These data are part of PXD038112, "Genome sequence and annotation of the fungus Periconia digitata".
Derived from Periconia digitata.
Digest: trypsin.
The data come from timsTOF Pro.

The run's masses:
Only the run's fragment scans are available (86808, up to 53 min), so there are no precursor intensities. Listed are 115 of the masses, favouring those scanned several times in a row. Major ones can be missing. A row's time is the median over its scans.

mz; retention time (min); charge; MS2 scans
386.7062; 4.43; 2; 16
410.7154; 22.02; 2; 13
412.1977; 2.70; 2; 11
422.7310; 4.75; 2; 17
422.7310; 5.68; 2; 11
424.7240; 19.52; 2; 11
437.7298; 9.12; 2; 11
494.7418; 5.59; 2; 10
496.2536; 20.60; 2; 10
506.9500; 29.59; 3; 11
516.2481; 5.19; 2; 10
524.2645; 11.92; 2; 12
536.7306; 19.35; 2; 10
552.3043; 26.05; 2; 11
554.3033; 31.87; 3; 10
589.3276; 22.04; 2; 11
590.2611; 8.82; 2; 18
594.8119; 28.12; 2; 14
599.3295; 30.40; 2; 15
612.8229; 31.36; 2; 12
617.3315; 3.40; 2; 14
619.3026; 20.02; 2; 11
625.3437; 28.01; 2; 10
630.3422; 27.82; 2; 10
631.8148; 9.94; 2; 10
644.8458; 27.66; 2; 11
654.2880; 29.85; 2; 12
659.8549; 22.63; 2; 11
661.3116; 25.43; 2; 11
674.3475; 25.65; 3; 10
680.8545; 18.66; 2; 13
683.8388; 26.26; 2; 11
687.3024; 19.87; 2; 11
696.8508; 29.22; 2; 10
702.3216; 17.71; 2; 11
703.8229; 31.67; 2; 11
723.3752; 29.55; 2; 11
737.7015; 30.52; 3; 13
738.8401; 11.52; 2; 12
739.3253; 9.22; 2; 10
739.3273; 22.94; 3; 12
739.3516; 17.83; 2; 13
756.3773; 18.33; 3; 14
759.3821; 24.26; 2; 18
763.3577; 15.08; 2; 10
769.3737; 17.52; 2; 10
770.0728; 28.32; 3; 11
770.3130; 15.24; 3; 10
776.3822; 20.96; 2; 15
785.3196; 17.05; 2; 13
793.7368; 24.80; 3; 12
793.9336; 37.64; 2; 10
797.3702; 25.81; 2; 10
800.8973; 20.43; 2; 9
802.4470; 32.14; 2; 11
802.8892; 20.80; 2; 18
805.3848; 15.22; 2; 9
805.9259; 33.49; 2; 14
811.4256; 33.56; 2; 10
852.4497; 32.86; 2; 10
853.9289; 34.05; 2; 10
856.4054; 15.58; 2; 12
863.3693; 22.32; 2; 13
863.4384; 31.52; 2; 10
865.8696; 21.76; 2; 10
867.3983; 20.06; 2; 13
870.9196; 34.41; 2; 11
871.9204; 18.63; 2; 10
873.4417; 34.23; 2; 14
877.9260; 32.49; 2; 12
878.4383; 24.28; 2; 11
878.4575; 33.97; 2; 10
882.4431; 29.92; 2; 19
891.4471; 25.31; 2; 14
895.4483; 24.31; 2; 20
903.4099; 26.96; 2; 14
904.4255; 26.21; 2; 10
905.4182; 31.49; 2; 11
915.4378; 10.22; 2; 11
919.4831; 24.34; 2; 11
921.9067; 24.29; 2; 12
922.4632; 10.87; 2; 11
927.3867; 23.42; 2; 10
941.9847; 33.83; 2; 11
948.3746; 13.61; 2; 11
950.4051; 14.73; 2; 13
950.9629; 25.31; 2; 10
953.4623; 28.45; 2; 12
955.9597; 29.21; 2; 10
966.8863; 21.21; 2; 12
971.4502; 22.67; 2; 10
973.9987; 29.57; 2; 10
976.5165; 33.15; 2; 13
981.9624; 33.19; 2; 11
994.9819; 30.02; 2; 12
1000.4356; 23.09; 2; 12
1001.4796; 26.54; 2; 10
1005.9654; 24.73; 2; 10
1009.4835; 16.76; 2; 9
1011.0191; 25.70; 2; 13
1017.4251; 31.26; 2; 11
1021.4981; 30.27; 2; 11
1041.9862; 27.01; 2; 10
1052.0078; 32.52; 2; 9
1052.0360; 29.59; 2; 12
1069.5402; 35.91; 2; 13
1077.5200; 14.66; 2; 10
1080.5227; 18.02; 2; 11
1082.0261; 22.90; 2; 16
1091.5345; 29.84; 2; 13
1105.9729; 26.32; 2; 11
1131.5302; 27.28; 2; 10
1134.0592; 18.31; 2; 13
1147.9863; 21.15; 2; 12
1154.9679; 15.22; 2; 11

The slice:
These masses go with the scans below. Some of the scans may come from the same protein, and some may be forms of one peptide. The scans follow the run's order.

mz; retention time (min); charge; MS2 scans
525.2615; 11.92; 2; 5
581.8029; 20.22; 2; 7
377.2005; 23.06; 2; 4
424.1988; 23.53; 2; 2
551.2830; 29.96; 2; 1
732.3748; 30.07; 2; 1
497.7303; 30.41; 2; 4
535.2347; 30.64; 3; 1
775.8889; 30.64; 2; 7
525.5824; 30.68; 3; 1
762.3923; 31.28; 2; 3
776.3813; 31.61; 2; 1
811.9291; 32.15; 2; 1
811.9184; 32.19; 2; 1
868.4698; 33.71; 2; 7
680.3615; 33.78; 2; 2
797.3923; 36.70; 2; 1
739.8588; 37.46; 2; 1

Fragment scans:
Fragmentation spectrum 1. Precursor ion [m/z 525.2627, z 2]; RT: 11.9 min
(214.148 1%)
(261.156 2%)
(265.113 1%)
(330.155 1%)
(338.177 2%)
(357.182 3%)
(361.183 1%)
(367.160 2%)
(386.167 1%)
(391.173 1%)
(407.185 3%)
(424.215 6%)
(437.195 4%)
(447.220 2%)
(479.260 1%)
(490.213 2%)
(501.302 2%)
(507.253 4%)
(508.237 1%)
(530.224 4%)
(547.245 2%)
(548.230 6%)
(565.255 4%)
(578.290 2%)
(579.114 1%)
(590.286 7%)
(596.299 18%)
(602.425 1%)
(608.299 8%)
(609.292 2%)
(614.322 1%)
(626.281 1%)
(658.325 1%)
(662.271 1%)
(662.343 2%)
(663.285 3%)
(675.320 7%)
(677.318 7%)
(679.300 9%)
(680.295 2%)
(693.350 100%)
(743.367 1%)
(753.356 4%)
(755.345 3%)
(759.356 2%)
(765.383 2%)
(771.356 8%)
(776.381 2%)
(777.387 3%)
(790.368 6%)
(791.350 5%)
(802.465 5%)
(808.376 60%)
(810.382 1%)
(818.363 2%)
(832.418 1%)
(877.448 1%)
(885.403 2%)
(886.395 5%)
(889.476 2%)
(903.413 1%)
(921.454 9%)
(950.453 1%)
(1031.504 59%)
Peak assignments: 261.156 (y(2)) | 338.177 (y(6)-H2O 2+) | 407.185 (y(3)-NH3) | 424.215 (y(3)) | 437.195 (b(4)-NH3) | 507.253 (b(5)-H2O) | 508.237 (b(5)-NH3) | 547.245 (int. PATYN) | 578.290 (y(5)-H2O) | 596.299 (y(5)) | 608.299 (b(6)-H2O) | 693.350 (y(6)) | 771.356 (b(7)-H2O) | 790.368 (y(7)-H2O) | 791.350 (y(7)-NH3) | 808.376 (y(7)) | 885.403 (b(8)-H2O) | 903.413 (b(8)) | 921.454 (y(8))
Proposed sequence: QLDPATYNK
Match probability: 0.99

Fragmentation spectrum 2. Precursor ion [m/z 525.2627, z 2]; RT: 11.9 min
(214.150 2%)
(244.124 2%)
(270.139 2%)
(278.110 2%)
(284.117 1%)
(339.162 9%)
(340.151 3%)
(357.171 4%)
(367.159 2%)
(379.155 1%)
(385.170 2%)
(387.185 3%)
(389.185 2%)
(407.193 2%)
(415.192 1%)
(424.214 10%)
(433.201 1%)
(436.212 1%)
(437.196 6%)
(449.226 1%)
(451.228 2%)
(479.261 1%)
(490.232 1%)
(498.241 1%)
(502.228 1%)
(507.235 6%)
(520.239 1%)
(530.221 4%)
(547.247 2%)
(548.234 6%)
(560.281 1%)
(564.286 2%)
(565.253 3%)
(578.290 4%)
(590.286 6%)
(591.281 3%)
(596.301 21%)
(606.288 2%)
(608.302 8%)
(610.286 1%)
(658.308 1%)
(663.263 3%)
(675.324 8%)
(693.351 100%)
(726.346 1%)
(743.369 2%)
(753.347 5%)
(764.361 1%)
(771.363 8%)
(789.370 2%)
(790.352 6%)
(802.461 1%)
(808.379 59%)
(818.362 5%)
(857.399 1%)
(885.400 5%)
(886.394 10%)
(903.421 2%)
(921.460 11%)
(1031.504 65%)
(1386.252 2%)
The same precursor as scan 1 and at about the same time. The peaks in common include that scan's b(8), y(3), y(5), y(6), y(7) and y(8).
Peak assignments: 214.150 (a(2)) | 244.124 (y(2)-NH3) | 278.110 (int. YN) | 339.162 (b(3)-H2O) | 340.151 (b(3)-NH3) | 357.171 (b(3)) | 379.155 (int. TYN) | 385.170 (int. DPAT) | 407.193 (y(3)-NH3) | 424.214 (y(3)) | 436.212 (b(4)-H2O) | 437.196 (b(4)-NH3) | 547.247 (int. PATYN) | 578.290 (y(5)-H2O) | 596.301 (y(5)) | 608.302 (b(6)-H2O) | 693.351 (y(6)) | 771.363 (b(7)-H2O) | 789.370 (b(7)) | 790.352 (y(7)-H2O) | 808.379 (y(7)) | 885.400 (b(8)-H2O) | 886.394 (b(8)-NH3) | 903.421 (b(8)) | 921.460 (y(8))
Proposed sequence: QLDPATYNK
Match probability: 0.99

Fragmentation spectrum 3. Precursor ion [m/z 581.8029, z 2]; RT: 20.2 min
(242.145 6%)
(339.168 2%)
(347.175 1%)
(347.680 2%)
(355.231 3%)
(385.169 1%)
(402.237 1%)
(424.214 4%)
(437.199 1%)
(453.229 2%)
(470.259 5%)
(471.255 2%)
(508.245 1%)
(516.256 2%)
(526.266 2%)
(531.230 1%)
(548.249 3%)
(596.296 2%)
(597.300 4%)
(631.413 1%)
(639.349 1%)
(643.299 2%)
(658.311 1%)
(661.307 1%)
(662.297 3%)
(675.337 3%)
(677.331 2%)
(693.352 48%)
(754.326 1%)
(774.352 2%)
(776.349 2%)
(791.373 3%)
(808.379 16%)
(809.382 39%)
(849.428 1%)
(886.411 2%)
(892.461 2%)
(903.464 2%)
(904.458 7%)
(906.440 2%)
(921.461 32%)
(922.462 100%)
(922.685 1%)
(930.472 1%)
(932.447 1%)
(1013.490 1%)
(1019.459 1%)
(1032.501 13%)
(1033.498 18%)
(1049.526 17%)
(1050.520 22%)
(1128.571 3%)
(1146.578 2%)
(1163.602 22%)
Relative to scan 1, the neutral mass is about 113.08 Da heavier. The peaks in common include scan 1's y(3), y(5), y(6), y(7) and y(8).
Peak assignments: 242.145 (b(2)) | 347.175 (y(6) 2+) | 355.231 (b(3)) | 385.169 (int. DPAT) | 424.214 (y(3)) | 453.229 (b(4)-NH3) | 470.259 (b(4)) | 516.256 (y(9)-H2O 2+) | 596.296 (y(5)) | 675.337 (y(6)-H2O) | 693.352 (y(6)) | 808.379 (y(7)) | 903.464 (y(8)-H2O) | 921.461 (y(8)) | 1032.501 (y(9)-NH3) | 1049.526 (y(9)) | 1050.520 (y(9) 13C)
Proposed sequence: IQLDPATYNK
Match probability: 0.99

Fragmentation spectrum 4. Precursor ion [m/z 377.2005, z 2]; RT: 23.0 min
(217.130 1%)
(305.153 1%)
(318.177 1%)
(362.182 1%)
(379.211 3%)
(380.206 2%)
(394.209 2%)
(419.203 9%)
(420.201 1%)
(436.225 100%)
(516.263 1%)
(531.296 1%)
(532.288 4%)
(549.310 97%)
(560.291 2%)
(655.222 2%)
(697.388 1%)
Peak assignments: 318.177 (b(3)) | 362.182 (y(3)-NH3) | 379.211 (y(3)) | 419.203 (y(4)-NH3) | 436.225 (y(4)) | 532.288 (y(5)-NH3) | 549.310 (y(5))
Proposed sequence: GFIGGFR
Match probability: 0.98

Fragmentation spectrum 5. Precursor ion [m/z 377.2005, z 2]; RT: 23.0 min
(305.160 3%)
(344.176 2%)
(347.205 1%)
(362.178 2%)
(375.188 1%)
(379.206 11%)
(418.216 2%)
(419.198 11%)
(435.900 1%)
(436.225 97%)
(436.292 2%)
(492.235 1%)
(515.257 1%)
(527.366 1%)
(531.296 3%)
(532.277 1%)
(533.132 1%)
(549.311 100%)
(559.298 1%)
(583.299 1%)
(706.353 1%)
The same precursor as scan 4 and at about the same time. The peaks in common include scan 4's y(3), y(4) and y(5).
Peak assignments: 305.160 (y(2)-NH3) | 362.178 (y(3)-NH3) | 379.206 (y(3)) | 419.198 (y(4)-NH3) | 436.225 (y(4)) | 549.311 (y(5))
Proposed sequence: GFIGGFR
Match probability: 0.95

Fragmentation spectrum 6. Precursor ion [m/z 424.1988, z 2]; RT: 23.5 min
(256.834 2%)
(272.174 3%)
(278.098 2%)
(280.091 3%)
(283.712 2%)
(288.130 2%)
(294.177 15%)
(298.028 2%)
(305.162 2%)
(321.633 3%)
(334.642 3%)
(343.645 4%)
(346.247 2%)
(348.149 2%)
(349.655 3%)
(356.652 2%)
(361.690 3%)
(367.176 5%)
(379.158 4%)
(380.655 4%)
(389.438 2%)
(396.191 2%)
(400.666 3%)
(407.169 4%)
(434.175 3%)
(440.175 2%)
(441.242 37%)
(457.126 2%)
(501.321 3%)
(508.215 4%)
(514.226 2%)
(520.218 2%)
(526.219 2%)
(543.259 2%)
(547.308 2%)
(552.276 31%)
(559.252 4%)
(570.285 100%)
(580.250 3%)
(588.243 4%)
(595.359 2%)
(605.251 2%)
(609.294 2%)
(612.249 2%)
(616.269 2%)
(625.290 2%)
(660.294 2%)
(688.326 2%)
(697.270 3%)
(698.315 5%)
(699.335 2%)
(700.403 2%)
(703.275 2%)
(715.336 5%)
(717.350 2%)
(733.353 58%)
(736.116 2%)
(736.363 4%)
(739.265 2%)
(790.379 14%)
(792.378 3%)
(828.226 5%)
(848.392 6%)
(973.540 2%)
Peak assignments: 294.177 (y(2)) | 367.176 (y(5) 2+) | 440.175 (int. YEF) | 441.242 (y(3)) | 552.276 (y(4)-H2O) | 570.285 (y(4)) | 715.336 (y(5)-H2O) | 733.353 (y(5)) | 790.379 (y(6))
Proposed sequence: GGYEFFK
Match probability: 0.99

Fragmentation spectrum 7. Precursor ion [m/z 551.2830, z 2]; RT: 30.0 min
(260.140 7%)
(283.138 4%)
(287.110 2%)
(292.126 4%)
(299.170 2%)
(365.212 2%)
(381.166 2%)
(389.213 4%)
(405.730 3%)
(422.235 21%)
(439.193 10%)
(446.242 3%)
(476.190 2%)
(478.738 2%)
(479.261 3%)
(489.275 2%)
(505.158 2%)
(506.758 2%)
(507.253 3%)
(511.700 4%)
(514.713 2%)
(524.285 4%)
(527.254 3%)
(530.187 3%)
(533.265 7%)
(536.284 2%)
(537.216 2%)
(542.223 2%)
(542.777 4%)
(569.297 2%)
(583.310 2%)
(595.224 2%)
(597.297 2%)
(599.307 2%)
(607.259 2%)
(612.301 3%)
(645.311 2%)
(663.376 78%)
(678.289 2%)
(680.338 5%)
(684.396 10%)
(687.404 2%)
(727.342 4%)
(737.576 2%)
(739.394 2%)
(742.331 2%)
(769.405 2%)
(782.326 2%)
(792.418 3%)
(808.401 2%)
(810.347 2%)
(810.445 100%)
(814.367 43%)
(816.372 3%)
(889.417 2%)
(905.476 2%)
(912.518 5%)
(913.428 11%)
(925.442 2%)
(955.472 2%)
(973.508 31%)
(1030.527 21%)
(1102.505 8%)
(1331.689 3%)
Peak assignments: 292.126 (b(3)) | 299.170 (int. LQG) | 365.212 (y(3)) | 389.213 (int. FLQ) | 405.730 (y(7) 2+) | 422.235 (y(4)) | 439.193 (b(4)) | 478.738 (y(8)-NH3 2+) | 507.253 (y(9)-NH3 2+) | 533.265 (y(5)-NH3) | 542.777 (precursor-NH3 2+) | 663.376 (y(6)) | 680.338 (b(6)) | 808.401 (b(8)) | 810.445 (y(7)) | 955.472 (b(9)) | 973.508 (y(8)) | 1030.527 (y(9))
Proposed sequence: AGYFLQGAFK
Match probability: 0.99

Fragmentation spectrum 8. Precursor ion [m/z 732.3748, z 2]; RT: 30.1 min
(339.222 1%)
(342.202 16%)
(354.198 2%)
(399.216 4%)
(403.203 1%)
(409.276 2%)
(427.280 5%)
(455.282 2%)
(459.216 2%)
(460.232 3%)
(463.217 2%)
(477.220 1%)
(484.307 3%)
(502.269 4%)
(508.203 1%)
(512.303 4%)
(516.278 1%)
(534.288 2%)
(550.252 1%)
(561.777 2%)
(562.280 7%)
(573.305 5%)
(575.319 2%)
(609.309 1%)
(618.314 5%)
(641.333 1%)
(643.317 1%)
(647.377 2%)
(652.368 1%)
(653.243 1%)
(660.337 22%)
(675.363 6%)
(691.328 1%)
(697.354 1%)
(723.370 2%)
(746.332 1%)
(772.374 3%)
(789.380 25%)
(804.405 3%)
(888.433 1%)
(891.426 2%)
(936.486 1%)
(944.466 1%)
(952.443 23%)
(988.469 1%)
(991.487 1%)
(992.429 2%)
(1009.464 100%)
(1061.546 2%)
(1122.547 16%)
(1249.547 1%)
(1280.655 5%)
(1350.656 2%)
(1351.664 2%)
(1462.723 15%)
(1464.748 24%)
Peak assignments: 342.202 (b(3)) | 403.203 (y(3)) | 455.282 (b(4)) | 463.217 (int. IGYE) | 484.307 (a(5)) | 502.269 (y(4)) | 512.303 (b(5)) | 561.777 (y(10) 2+) | 573.305 (y(5)) | 609.309 (y(11)-H2O 2+) | 618.314 (y(11) 2+) | 643.317 (y(6)-NH3) | 660.337 (y(6)) | 675.363 (b(6)) | 723.370 (precursor-H2O 2+) | 789.380 (y(7)) | 804.405 (b(7)) | 944.466 (b(9)-H2O) | 952.443 (y(8)) | 992.429 (y(9)-NH3) | 1009.464 (y(9)) | 1061.546 (b(10)) | 1122.547 (y(10)) | 1350.656 (y(12)) | 1351.664 (y(12) 13C)
Proposed sequence: IDLIGYESAVNNR
Match probability: 0.99

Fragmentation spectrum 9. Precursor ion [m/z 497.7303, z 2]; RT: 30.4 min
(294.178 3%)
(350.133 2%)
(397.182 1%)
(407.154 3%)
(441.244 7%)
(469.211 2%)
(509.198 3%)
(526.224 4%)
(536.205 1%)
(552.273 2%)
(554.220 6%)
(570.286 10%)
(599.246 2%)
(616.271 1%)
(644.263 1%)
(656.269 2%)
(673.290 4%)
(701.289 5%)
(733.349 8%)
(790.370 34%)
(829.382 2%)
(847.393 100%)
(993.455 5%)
Against scan 6, the neutral mass is about 147.06 Da heavier. Shared peaks include that scan's y(2), y(3), y(4), y(5) and y(6).
Peak assignments: 294.178 (y(2)) | 350.133 (int. GYE) | 407.154 (int. GGYE) | 441.244 (y(3)) | 526.224 (a(5)) | 536.205 (b(5)-H2O) | 552.273 (y(4)-H2O) | 554.220 (b(5)) | 570.286 (y(4)) | 673.290 (a(6)) | 701.289 (b(6)) | 733.349 (y(5)) | 790.370 (y(6)) | 829.382 (y(7)-H2O) | 847.393 (y(7))
Proposed sequence: FGGYEFFK
Match probability: 0.99

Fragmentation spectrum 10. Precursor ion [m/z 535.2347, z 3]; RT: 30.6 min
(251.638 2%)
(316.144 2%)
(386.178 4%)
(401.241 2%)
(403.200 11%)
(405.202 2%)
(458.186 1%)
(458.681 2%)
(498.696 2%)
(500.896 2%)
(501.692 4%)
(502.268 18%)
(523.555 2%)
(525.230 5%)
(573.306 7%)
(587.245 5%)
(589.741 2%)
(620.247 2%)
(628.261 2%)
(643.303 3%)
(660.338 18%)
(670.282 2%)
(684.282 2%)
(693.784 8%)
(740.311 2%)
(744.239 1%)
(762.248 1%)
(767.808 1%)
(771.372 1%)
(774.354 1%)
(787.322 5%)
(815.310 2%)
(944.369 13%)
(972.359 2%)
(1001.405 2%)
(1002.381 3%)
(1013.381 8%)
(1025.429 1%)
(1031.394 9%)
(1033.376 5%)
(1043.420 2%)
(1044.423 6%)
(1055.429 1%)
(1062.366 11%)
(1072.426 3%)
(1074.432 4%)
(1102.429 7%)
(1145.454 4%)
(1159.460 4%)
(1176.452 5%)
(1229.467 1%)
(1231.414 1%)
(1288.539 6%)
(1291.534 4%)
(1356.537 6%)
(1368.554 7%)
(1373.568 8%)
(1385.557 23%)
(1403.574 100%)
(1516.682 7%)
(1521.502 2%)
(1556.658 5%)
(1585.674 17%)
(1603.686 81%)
Relative to scan 8, this peptide measures about 139.95 Da heavier. Recurring here: scan 8's y(3), y(4), y(5) and y(6). Shifted by that mass: scan 8's b(7) to 944.369 (b(8) here).
Peak assignments: 251.638 (y(4) 2+) | 316.144 (b(3)) | 386.178 (y(3)-NH3) | 403.200 (y(3)) | 502.268 (y(4)) | 573.306 (y(5)) | 643.303 (y(6)-NH3) | 660.338 (y(6)) | 693.784 (y(12)-NH3 2+) | 944.369 (b(8)) | 1013.381 (b(9)-H2O) | 1031.394 (b(9)) | 1062.366 (y(9)) | 1102.429 (b(10)) | 1288.539 (y(11)) | 1385.557 (y(12)-H2O) | 1403.574 (y(12)) | 1516.682 (y(13)) | 1603.686 (precursor)
Proposed sequence: SIDLIGYESAVNNR, carrying an iron(III) ion in place of three protons (+52.911 Da) at an undetermined site
Match probability: 0.90

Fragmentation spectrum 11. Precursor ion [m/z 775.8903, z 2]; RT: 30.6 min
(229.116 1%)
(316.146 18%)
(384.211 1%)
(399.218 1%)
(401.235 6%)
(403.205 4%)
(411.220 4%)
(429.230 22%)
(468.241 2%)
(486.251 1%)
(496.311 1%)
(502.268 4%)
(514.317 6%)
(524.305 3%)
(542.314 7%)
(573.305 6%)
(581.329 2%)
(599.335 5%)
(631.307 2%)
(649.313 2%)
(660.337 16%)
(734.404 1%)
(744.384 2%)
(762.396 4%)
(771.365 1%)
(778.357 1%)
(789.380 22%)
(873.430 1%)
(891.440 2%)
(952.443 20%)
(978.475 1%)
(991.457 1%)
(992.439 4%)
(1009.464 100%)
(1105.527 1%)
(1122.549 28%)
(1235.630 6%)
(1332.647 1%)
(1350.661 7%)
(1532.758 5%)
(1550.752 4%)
Relative to scan 10, the neutral mass is about 52.92 Da lighter. The peaks in common include scan 10's b(3), y(3), y(4), y(5) and y(6). Shifted by that mass: that scan's b(8) to 891.440, b(9) to 978.475, y(9) to 1009.464, y(11) to 1235.630, y(12) to 1350.661.
Peak assignments: 229.116 (int. ID) | 316.146 (b(3)) | 399.218 (int. DLIG) | 401.235 (a(4)) | 403.205 (y(3)) | 411.220 (b(4)-H2O) | 429.230 (b(4)) | 502.268 (y(4)) | 514.317 (a(5)) | 524.305 (b(5)-H2O) | 542.314 (b(5)) | 573.305 (y(5)) | 581.329 (b(6)-H2O) | 599.335 (b(6)) | 660.337 (y(6)) | 734.404 (a(7)) | 744.384 (b(7)-H2O) | 762.396 (b(7)) | 771.365 (y(7)-H2O) | 789.380 (y(7)) | 873.430 (b(8)-H2O) | 891.440 (b(8)) | 952.443 (y(8)) | 978.475 (b(9)) | 991.457 (y(9)-H2O) | 992.439 (y(9)-NH3) | 1009.464 (y(9)) | 1105.527 (y(10)-NH3) | 1122.549 (y(10)) | 1235.630 (y(11)) | 1332.647 (y(12)-H2O) | 1350.661 (y(12))
Proposed sequence: SIDLIGYESAVNNR
Match probability: 0.99

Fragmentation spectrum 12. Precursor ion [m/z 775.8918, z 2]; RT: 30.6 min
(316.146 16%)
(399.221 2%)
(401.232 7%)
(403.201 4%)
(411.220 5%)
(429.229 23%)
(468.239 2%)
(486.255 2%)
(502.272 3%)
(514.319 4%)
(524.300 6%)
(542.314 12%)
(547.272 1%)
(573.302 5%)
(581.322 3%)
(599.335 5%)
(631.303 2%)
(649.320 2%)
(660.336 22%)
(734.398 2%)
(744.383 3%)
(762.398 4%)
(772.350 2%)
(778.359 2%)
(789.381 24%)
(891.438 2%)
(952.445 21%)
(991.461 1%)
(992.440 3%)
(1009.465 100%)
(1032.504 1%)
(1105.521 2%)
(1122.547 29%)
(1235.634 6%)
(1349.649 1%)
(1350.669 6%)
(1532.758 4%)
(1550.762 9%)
The same precursor as scan 11 and at about the same time. Shared peaks include scan 11's y(5), y(6), y(7), y(8), y(9), y(10), y(11) and y(12).
Peak assignments: 316.146 (b(3)) | 399.221 (int. DLIG) | 403.201 (y(3)) | 411.220 (b(4)-H2O) | 429.229 (b(4)) | 502.272 (y(4)) | 514.319 (a(5)) | 524.300 (b(5)-H2O) | 542.314 (b(5)) | 573.302 (y(5)) | 581.322 (b(6)-H2O) | 599.335 (b(6)) | 660.336 (y(6)) | 734.398 (a(7)) | 744.383 (b(7)-H2O) | 762.398 (b(7)) | 772.350 (y(7)-NH3) | 789.381 (y(7)) | 891.438 (b(8)) | 952.445 (y(8)) | 991.461 (y(9)-H2O) | 992.440 (y(9)-NH3) | 1009.465 (y(9)) | 1105.521 (y(10)-NH3) | 1122.547 (y(10)) | 1235.634 (y(11)) | 1350.669 (y(12)) | 1550.762 (precursor)
Proposed sequence: SIDLIGYESAVNNR
Match probability: 0.99

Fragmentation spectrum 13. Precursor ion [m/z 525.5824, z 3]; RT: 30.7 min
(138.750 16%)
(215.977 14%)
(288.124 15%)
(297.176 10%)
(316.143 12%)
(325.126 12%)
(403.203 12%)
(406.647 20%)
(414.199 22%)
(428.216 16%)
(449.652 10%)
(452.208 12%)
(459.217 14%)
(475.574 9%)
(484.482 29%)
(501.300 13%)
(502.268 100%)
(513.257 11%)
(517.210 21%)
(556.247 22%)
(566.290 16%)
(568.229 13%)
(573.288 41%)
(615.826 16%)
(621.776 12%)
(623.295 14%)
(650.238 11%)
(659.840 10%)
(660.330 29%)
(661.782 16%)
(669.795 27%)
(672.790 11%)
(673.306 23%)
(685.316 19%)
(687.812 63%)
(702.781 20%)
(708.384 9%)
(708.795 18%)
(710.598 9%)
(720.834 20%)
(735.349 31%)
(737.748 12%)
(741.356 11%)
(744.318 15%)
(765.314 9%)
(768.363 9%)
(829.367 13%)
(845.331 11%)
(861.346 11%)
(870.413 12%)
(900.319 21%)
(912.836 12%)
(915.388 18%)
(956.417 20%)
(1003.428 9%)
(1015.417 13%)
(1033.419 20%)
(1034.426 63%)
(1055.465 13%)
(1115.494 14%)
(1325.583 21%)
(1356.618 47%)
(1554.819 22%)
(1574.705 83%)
Peak assignments: 316.143 (b(3)) | 403.203 (y(3)) | 502.268 (y(4)) | 517.210 (y(9) 2+) | 621.776 (y(11)-NH3 2+) | 660.330 (y(6)) | 687.812 (y(12) 2+) | 735.349 (y(13)-H2O 2+) | 915.388 (b(8)) | 1015.417 (y(9)-H2O) | 1033.419 (y(9)) | 1055.465 (b(10)-H2O) | 1356.618 (y(12)-H2O)
Proposed sequence: SIDLIGYESAVNNR, carrying an aluminium ion in place of three protons (+23.958 Da) at an undetermined site
Match probability: 0.35

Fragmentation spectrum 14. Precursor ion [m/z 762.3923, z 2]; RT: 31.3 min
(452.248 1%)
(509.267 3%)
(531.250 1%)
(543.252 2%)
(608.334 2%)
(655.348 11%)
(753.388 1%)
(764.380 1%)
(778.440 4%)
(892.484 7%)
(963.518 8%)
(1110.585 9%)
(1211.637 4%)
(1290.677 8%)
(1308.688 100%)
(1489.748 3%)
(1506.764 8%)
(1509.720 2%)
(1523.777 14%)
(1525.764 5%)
Peak assignments: 452.248 (y(4)) | 509.267 (y(5)) | 531.250 (int. PTFAN) | 543.252 (b(5)-H2O) | 608.334 (y(6)) | 753.388 (precursor-H2O 2+) | 778.440 (y(8)) | 892.484 (y(9)) | 963.518 (y(10)) | 1110.585 (y(11)) | 1211.637 (y(12)) | 1290.677 (y(13)-H2O) | 1308.688 (y(13)) | 1523.777 (precursor)
Proposed sequence: SQPTFANGLVGGFTK
Match probability: 0.99

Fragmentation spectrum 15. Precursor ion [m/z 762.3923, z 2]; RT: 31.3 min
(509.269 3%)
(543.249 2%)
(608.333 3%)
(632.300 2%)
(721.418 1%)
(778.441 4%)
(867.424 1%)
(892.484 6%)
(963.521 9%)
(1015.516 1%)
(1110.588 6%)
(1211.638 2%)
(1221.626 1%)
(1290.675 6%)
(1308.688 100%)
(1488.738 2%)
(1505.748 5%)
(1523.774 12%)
Same precursor as scan 14 and at about the same time. Shared peaks include scan 14's y(5), y(6), y(8), y(9), y(10), y(11), y(12) and y(13).
Peak assignments: 509.269 (y(5)) | 543.249 (b(5)-H2O) | 608.333 (y(6)) | 632.300 (b(6)) | 721.418 (y(7)) | 778.441 (y(8)) | 892.484 (y(9)) | 963.521 (y(10)) | 1015.516 (b(10)) | 1110.588 (y(11)) | 1211.638 (y(12)) | 1290.675 (y(13)-H2O) | 1308.688 (y(13)) | 1523.774 (precursor)
Proposed sequence: SQPTFANGLVGGFTK
Match probability: 0.99

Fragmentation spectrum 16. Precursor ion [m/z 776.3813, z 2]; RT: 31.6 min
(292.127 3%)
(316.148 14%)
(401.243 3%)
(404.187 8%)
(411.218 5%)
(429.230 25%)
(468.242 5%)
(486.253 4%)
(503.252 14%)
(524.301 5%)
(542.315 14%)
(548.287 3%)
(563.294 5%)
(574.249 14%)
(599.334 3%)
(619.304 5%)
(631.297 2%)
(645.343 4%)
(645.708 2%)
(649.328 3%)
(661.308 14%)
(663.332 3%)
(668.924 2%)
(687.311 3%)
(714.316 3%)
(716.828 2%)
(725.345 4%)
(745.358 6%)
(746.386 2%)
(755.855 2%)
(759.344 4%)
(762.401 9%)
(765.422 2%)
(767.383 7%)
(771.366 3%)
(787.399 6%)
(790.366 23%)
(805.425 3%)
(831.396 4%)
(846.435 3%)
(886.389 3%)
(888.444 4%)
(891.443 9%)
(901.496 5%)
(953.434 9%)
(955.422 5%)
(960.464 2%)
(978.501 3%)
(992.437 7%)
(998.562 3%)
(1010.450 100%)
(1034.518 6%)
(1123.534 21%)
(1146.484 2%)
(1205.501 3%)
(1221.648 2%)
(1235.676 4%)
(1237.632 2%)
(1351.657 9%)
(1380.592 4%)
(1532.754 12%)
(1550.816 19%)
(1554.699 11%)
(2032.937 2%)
Relative to scan 12, the neutral mass is about 0.98 Da heavier. Shared peaks include scan 12's b(3), b(4), b(5), b(6), b(7) and b(8). Shifted by that mass: scan 12's y(3) to 404.187, y(4) to 503.252, y(7) to 790.366, y(8) to 953.434, y(9) to 1010.450.
Peak assignments: 316.148 (b(3)) | 404.187 (y(3)) | 411.218 (b(4)-H2O) | 429.230 (b(4)) | 503.252 (y(4)) | 524.301 (b(5)-H2O) | 542.315 (b(5)) | 599.334 (b(6)) | 762.401 (b(7)) | 767.383 (precursor-H2O 2+) | 790.366 (y(7)) | 891.443 (b(8)) | 953.434 (y(8)) | 960.464 (b(9)-H2O) | 992.437 (y(9)-H2O) | 1010.450 (y(9)) | 1123.534 (y(10)) | 1351.657 (y(12))
Proposed sequence: SIDLIGYESAVNN(+0.98)R
Match probability: 0.65
Runners-up: SIDLIGYESAVN(+0.98)NR (0.35)
Same sequence; the site is what is uncertain.

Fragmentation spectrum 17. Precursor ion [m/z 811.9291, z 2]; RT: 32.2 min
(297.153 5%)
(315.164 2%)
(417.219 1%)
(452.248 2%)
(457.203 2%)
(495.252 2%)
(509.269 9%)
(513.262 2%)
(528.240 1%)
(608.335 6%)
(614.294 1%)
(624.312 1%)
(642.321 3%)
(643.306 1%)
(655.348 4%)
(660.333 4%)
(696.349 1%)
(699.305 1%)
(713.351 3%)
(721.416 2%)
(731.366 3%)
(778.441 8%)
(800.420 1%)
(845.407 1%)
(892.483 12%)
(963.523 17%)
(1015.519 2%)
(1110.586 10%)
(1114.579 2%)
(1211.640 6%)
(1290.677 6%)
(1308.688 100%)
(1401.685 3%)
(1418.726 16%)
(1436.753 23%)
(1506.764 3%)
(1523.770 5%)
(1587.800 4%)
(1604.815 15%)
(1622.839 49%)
Relative to scan 14, this peptide measures about 99.07 Da heavier. The peaks in common include scan 14's y(5), y(6), y(8), y(9), y(10), y(11), y(12) and y(13).
Peak assignments: 297.153 (b(3)-H2O) | 315.164 (b(3)) | 452.248 (y(4)) | 495.252 (b(5)-H2O) | 509.269 (y(5)) | 513.262 (b(5)) | 608.335 (y(6)) | 642.321 (b(6)-H2O) | 643.306 (b(6)-NH3) | 660.333 (b(6)) | 713.351 (b(7)-H2O) | 721.416 (y(7)) | 731.366 (b(7)) | 778.441 (y(8)) | 845.407 (b(8)) | 892.483 (y(9)) | 963.523 (y(10)) | 1015.519 (b(10)) | 1110.586 (y(11)) | 1114.579 (b(11)) | 1211.640 (y(12)) | 1290.677 (y(13)-H2O) | 1308.688 (y(13)) | 1418.726 (y(14)-H2O) | 1436.753 (y(14)) | 1506.764 (y(15)-NH3) | 1523.770 (y(15)) | 1622.839 (precursor)
Proposed sequence: VSQPTFANGLVGGFTK
Match probability: 0.99

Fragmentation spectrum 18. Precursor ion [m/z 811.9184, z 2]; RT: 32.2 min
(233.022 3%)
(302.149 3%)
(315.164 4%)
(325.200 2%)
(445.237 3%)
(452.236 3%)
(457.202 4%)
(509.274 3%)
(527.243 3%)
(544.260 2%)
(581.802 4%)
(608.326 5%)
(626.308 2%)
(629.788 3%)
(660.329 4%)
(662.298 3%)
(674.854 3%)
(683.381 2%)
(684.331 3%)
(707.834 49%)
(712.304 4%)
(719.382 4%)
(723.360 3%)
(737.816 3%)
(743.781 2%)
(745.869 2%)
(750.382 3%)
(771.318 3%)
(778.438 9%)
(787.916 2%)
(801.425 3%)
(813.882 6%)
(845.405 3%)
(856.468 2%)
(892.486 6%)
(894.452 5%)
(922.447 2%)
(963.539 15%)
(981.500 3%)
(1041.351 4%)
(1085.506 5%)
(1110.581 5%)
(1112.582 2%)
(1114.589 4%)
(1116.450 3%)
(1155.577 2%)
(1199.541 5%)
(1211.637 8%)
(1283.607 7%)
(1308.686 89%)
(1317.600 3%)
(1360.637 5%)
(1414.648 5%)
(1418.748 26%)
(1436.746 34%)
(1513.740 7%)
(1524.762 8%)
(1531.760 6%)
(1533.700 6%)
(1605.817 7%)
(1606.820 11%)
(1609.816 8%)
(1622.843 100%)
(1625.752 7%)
The same precursor as scan 17 and at about the same time. The peaks in common include that scan's y(6), y(8), y(9), y(10), y(11), y(12), y(13) and y(14).
Peak assignments: 315.164 (b(3)) | 509.274 (y(5)) | 608.326 (y(6)) | 660.329 (b(6)) | 778.438 (y(8)) | 845.405 (b(8)) | 892.486 (y(9)) | 963.539 (y(10)) | 1110.581 (y(11)) | 1114.589 (b(11)) | 1211.637 (y(12)) | 1308.686 (y(13)) | 1418.748 (y(14)-H2O) | 1436.746 (y(14)) | 1622.843 (precursor)
Proposed sequence: VSQPTFANGLVGGFTK
Match probability: 0.99

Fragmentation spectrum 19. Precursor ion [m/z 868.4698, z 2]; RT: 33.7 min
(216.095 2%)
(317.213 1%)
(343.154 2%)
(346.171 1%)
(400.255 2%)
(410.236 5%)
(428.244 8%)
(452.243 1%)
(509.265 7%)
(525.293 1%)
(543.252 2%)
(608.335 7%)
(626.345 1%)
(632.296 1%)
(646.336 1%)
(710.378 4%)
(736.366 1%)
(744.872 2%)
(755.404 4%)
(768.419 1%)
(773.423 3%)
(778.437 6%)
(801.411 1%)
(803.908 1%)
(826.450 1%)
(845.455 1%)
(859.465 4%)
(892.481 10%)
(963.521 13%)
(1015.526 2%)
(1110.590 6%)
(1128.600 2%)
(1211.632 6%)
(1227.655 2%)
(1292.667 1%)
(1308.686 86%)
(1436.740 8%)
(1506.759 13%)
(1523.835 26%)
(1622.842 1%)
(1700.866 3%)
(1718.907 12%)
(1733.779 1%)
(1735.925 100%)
Relative to scan 17, the neutral mass is about 113.08 Da heavier. Recurring here: that scan's y(6), y(8), y(9), y(10), y(11), y(12), y(13) and y(14). Moved by the same mass: scan 17's b(3) to 428.244 (b(4) here), b(5) to 626.345 (b(6) here), b(6) to 773.423 (b(7) here), b(10) to 1128.600 (b(11) here), b(11) to 1227.655 (b(12) here).
Peak assignments: 216.095 (int. SQ) | 346.171 (int. PTF) | 400.255 (a(4)) | 410.236 (b(4)-H2O) | 428.244 (b(4)) | 452.243 (y(4)) | 509.265 (y(5)) | 525.293 (b(5)) | 608.335 (y(6)) | 626.345 (b(6)) | 646.336 (y(13)-NH3 2+) | 710.378 (y(14)-NH3 2+) | 755.404 (b(7)-H2O) | 773.423 (b(7)) | 778.437 (y(8)) | 826.450 (b(8)-H2O) | 859.465 (precursor-H2O 2+) | 892.481 (y(9)) | 963.521 (y(10)) | 1015.526 (b(10)) | 1110.590 (y(11)) | 1128.600 (b(11)) | 1211.632 (y(12)) | 1227.655 (b(12)) | 1308.686 (y(13)) | 1436.740 (y(14)) | 1506.759 (y(15)-NH3) | 1622.842 (y(16)) | 1735.925 (precursor)
Proposed sequence: LVSQPTFANGLVGGFTK
Match probability: 0.99

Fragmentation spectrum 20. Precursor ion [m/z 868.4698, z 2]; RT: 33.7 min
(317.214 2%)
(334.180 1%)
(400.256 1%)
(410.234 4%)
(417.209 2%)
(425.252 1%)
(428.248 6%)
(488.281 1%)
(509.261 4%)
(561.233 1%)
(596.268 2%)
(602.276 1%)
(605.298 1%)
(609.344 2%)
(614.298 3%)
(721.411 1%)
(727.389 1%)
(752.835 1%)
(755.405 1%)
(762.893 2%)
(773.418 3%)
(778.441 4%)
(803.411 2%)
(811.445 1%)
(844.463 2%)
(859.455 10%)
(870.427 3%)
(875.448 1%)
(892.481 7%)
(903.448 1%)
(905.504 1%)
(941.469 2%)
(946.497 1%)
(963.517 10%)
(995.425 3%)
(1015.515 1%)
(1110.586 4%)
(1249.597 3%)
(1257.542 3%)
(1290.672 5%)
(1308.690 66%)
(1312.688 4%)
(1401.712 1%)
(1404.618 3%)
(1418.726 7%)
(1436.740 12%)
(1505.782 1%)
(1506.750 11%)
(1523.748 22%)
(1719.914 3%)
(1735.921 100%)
Same precursor as scan 19 and at about the same time. The peaks in common include scan 19's b(10), y(5), y(8), y(9), y(10), y(11), y(13) and y(14).
Peak assignments: 400.256 (a(4)) | 410.234 (b(4)-H2O) | 417.209 (int. PTFA) | 428.248 (b(4)) | 509.261 (y(5)) | 721.411 (y(7)) | 755.405 (b(7)-H2O) | 773.418 (b(7)) | 778.441 (y(8)) | 803.411 (y(16)-NH3 2+) | 844.463 (b(8)) | 859.455 (precursor-H2O 2+) | 875.448 (y(9)-NH3) | 892.481 (y(9)) | 941.469 (b(9)-NH3) | 946.497 (y(10)-NH3) | 963.517 (y(10)) | 1015.515 (b(10)) | 1110.586 (y(11)) | 1290.672 (y(13)-H2O) | 1308.690 (y(13)) | 1418.726 (y(14)-H2O) | 1436.740 (y(14)) | 1505.782 (y(15)-H2O) | 1506.750 (y(15)-NH3) | 1735.921 (precursor)
Proposed sequence: LVSQPTFANGLVGGFTK
Match probability: 0.90

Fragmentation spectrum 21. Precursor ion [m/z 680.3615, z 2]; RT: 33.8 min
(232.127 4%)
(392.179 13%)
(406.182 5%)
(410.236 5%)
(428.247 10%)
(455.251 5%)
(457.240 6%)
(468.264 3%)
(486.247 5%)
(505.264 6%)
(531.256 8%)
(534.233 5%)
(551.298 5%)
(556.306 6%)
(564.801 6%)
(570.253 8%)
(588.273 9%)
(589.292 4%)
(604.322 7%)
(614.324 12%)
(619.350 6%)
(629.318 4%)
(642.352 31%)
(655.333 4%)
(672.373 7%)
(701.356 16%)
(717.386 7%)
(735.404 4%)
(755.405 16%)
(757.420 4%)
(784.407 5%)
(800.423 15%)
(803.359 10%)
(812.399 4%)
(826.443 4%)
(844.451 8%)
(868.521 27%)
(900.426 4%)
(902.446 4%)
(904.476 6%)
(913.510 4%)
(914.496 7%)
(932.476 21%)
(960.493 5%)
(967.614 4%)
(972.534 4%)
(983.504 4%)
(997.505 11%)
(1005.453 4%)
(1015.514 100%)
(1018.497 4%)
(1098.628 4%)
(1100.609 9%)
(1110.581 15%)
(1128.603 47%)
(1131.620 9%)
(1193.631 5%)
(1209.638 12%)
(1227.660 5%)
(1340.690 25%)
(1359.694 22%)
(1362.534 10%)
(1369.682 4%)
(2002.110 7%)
Compared with scan 19, the neutral mass is about 376.22 Da lighter. Shared peaks include that scan's b(4), b(10), b(11) and b(12). Moved by the same mass: scan 19's y(13) to 932.476 (y(10) here).
Peak assignments: 232.127 (y(3)) | 410.236 (b(4)-H2O) | 428.247 (b(4)) | 531.256 (int. PTFAN) | 588.273 (int. PTFANG) | 755.405 (b(7)-H2O) | 826.443 (b(8)-H2O) | 844.451 (b(8)) | 932.476 (y(10)) | 997.505 (b(10)-H2O) | 1015.514 (b(10)) | 1110.581 (b(11)-H2O) | 1128.603 (b(11)) | 1227.660 (b(12))
Proposed sequence: LVSQPTFANGLVGG
Match probability: 0.90

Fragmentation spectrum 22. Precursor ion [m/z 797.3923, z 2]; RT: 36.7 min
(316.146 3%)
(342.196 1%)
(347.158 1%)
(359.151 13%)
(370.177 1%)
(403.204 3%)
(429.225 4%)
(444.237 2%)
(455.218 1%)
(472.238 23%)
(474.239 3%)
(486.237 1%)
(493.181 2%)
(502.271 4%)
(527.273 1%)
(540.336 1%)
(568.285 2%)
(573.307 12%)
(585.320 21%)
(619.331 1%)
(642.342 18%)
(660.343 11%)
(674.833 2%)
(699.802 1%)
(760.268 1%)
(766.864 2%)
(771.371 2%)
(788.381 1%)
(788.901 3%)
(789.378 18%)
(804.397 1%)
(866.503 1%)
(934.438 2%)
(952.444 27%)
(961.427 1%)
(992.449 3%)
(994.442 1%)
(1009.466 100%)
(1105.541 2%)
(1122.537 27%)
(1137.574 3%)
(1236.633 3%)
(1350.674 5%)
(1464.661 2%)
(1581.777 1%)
Relative to scan 12, the neutral mass is about 43.00 Da heavier. Recurring here: scan 12's y(4), y(5), y(6), y(7), y(8), y(9), y(10) and y(12). Moved by the same mass: scan 12's b(3) to 359.151, b(4) to 472.238, b(5) to 585.320, b(6) to 642.342, b(8) to 934.438.
Peak assignments: 359.151 (b(3)) | 403.204 (y(3)) | 472.238 (b(4)) | 502.271 (y(4)) | 573.307 (y(5)) | 585.320 (b(5)) | 642.342 (b(6)) | 660.343 (y(6)) | 771.371 (y(7)-H2O) | 788.381 (precursor-H2O 2+) | 789.378 (y(7)) | 934.438 (b(8)) | 952.444 (y(8)) | 992.449 (y(9)-NH3) | 1009.466 (y(9)) | 1122.537 (y(10)) | 1350.674 (y(12))
Proposed sequence: (+43.01)-SIDLIGYESAVNNR
Match probability: 0.90

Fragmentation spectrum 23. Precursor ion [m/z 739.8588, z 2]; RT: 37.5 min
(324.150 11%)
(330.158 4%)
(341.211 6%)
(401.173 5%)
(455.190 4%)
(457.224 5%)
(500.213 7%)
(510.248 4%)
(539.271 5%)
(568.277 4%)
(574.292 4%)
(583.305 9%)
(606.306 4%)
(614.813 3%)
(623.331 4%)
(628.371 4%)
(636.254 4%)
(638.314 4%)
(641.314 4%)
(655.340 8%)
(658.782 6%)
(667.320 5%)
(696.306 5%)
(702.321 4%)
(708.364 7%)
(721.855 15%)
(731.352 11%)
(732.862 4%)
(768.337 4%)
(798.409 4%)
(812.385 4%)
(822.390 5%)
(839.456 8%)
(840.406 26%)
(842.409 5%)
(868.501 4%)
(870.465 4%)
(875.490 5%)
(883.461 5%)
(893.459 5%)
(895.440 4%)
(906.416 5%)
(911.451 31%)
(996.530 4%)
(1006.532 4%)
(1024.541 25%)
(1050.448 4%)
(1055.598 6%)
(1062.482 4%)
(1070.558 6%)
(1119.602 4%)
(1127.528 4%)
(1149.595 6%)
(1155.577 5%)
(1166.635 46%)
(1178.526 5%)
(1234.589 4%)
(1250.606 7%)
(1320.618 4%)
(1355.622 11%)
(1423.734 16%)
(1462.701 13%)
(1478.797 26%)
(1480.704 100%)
Peak assignments: 324.150 (y(3)) | 341.211 (b(3)) | 455.190 (y(4)) | 568.277 (y(5)) | 638.314 (b(6)-NH3) | 655.340 (b(6)) | 731.352 (precursor-NH3 2+) | 822.390 (b(9)-H2O) | 840.406 (b(9)) | 883.461 (a(10)) | 893.459 (b(10)-H2O) | 911.451 (b(10)) | 1006.532 (b(11)-H2O) | 1024.541 (b(11)) | 1050.448 (y(11)-NH3) | 1155.577 (b(12)) | 1234.589 (y(13)-NH3)
Proposed sequence: QVIANEGAGALMTGF
Match probability: 0.70

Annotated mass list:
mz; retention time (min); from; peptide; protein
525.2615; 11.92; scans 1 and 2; QLDPATYNK; Mitochondrial phosphate carrier protein (A0A9W4XT27)
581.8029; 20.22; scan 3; IQLDPATYNK; Mitochondrial phosphate carrier protein (A0A9W4XT27)
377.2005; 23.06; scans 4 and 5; GFIGGFR; Mitochondrial phosphate carrier protein (A0A9W4XT27)
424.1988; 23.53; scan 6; GGYEFFK; Mitochondrial phosphate carrier protein (A0A9W4XT27)
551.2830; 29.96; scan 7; AGYFLQGAFK; Mitochondrial phosphate carrier protein (A0A9W4XT27)
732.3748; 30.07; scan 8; IDLIGYESAVNNR; Mitochondrial phosphate carrier protein (A0A9W4XT27)
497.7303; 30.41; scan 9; FGGYEFFK; Mitochondrial phosphate carrier protein (A0A9W4XT27)
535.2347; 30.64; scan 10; SIDLIGYESAVNNR with an iron(III) ion in place of three protons (+52.911 Da) (unlocalised); Mitochondrial phosphate carrier protein (A0A9W4XT27)
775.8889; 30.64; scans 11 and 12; SIDLIGYESAVNNR; Mitochondrial phosphate carrier protein (A0A9W4XT27)
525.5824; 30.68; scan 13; SIDLIGYESAVNNR and an aluminium ion in place of three protons (+23.958 Da), position not fixed by the fragments (only a guess); Mitochondrial phosphate carrier protein (A0A9W4XT27), if the peptide is right
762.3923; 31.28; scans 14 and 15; SQPTFANGLVGGFTK; Mitochondrial phosphate carrier protein (A0A9W4XT27)
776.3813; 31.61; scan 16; SIDLIGYESAVNN(+0.98)R (site uncertain); Mitochondrial phosphate carrier protein (A0A9W4XT27)
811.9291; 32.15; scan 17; VSQPTFANGLVGGFTK; Mitochondrial phosphate carrier protein (A0A9W4XT27)
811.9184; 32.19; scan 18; VSQPTFANGLVGGFTK; Mitochondrial phosphate carrier protein (A0A9W4XT27)
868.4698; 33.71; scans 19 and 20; LVSQPTFANGLVGGFTK; Mitochondrial phosphate carrier protein (A0A9W4XT27)
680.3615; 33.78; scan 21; LVSQPTFANGLVGG; Mitochondrial phosphate carrier protein (A0A9W4XT27)
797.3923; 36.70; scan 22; (+43.01)-SIDLIGYESAVNNR; Mitochondrial phosphate carrier protein (A0A9W4XT27)
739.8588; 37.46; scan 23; QVIANEGAGALMTGF (uncertain); Mitochondrial phosphate carrier protein (A0A9W4XT27), if the peptide is right

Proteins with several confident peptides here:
- Scans 1, 2, 3, 4, 5, 6, 7, 8, 9, 10, 11, 12, 14, 15, 16, 17, 18, 19, 20, 21 and 22: 12 peptides of Mitochondrial phosphate carrier protein (PDIGIT_LOCUS9679, A0A9W4XT27). These scans cover residues 64-80, 100-117, 120-133 and 162-178 of its 327 residues. Scans 13 and 23 may belong here too.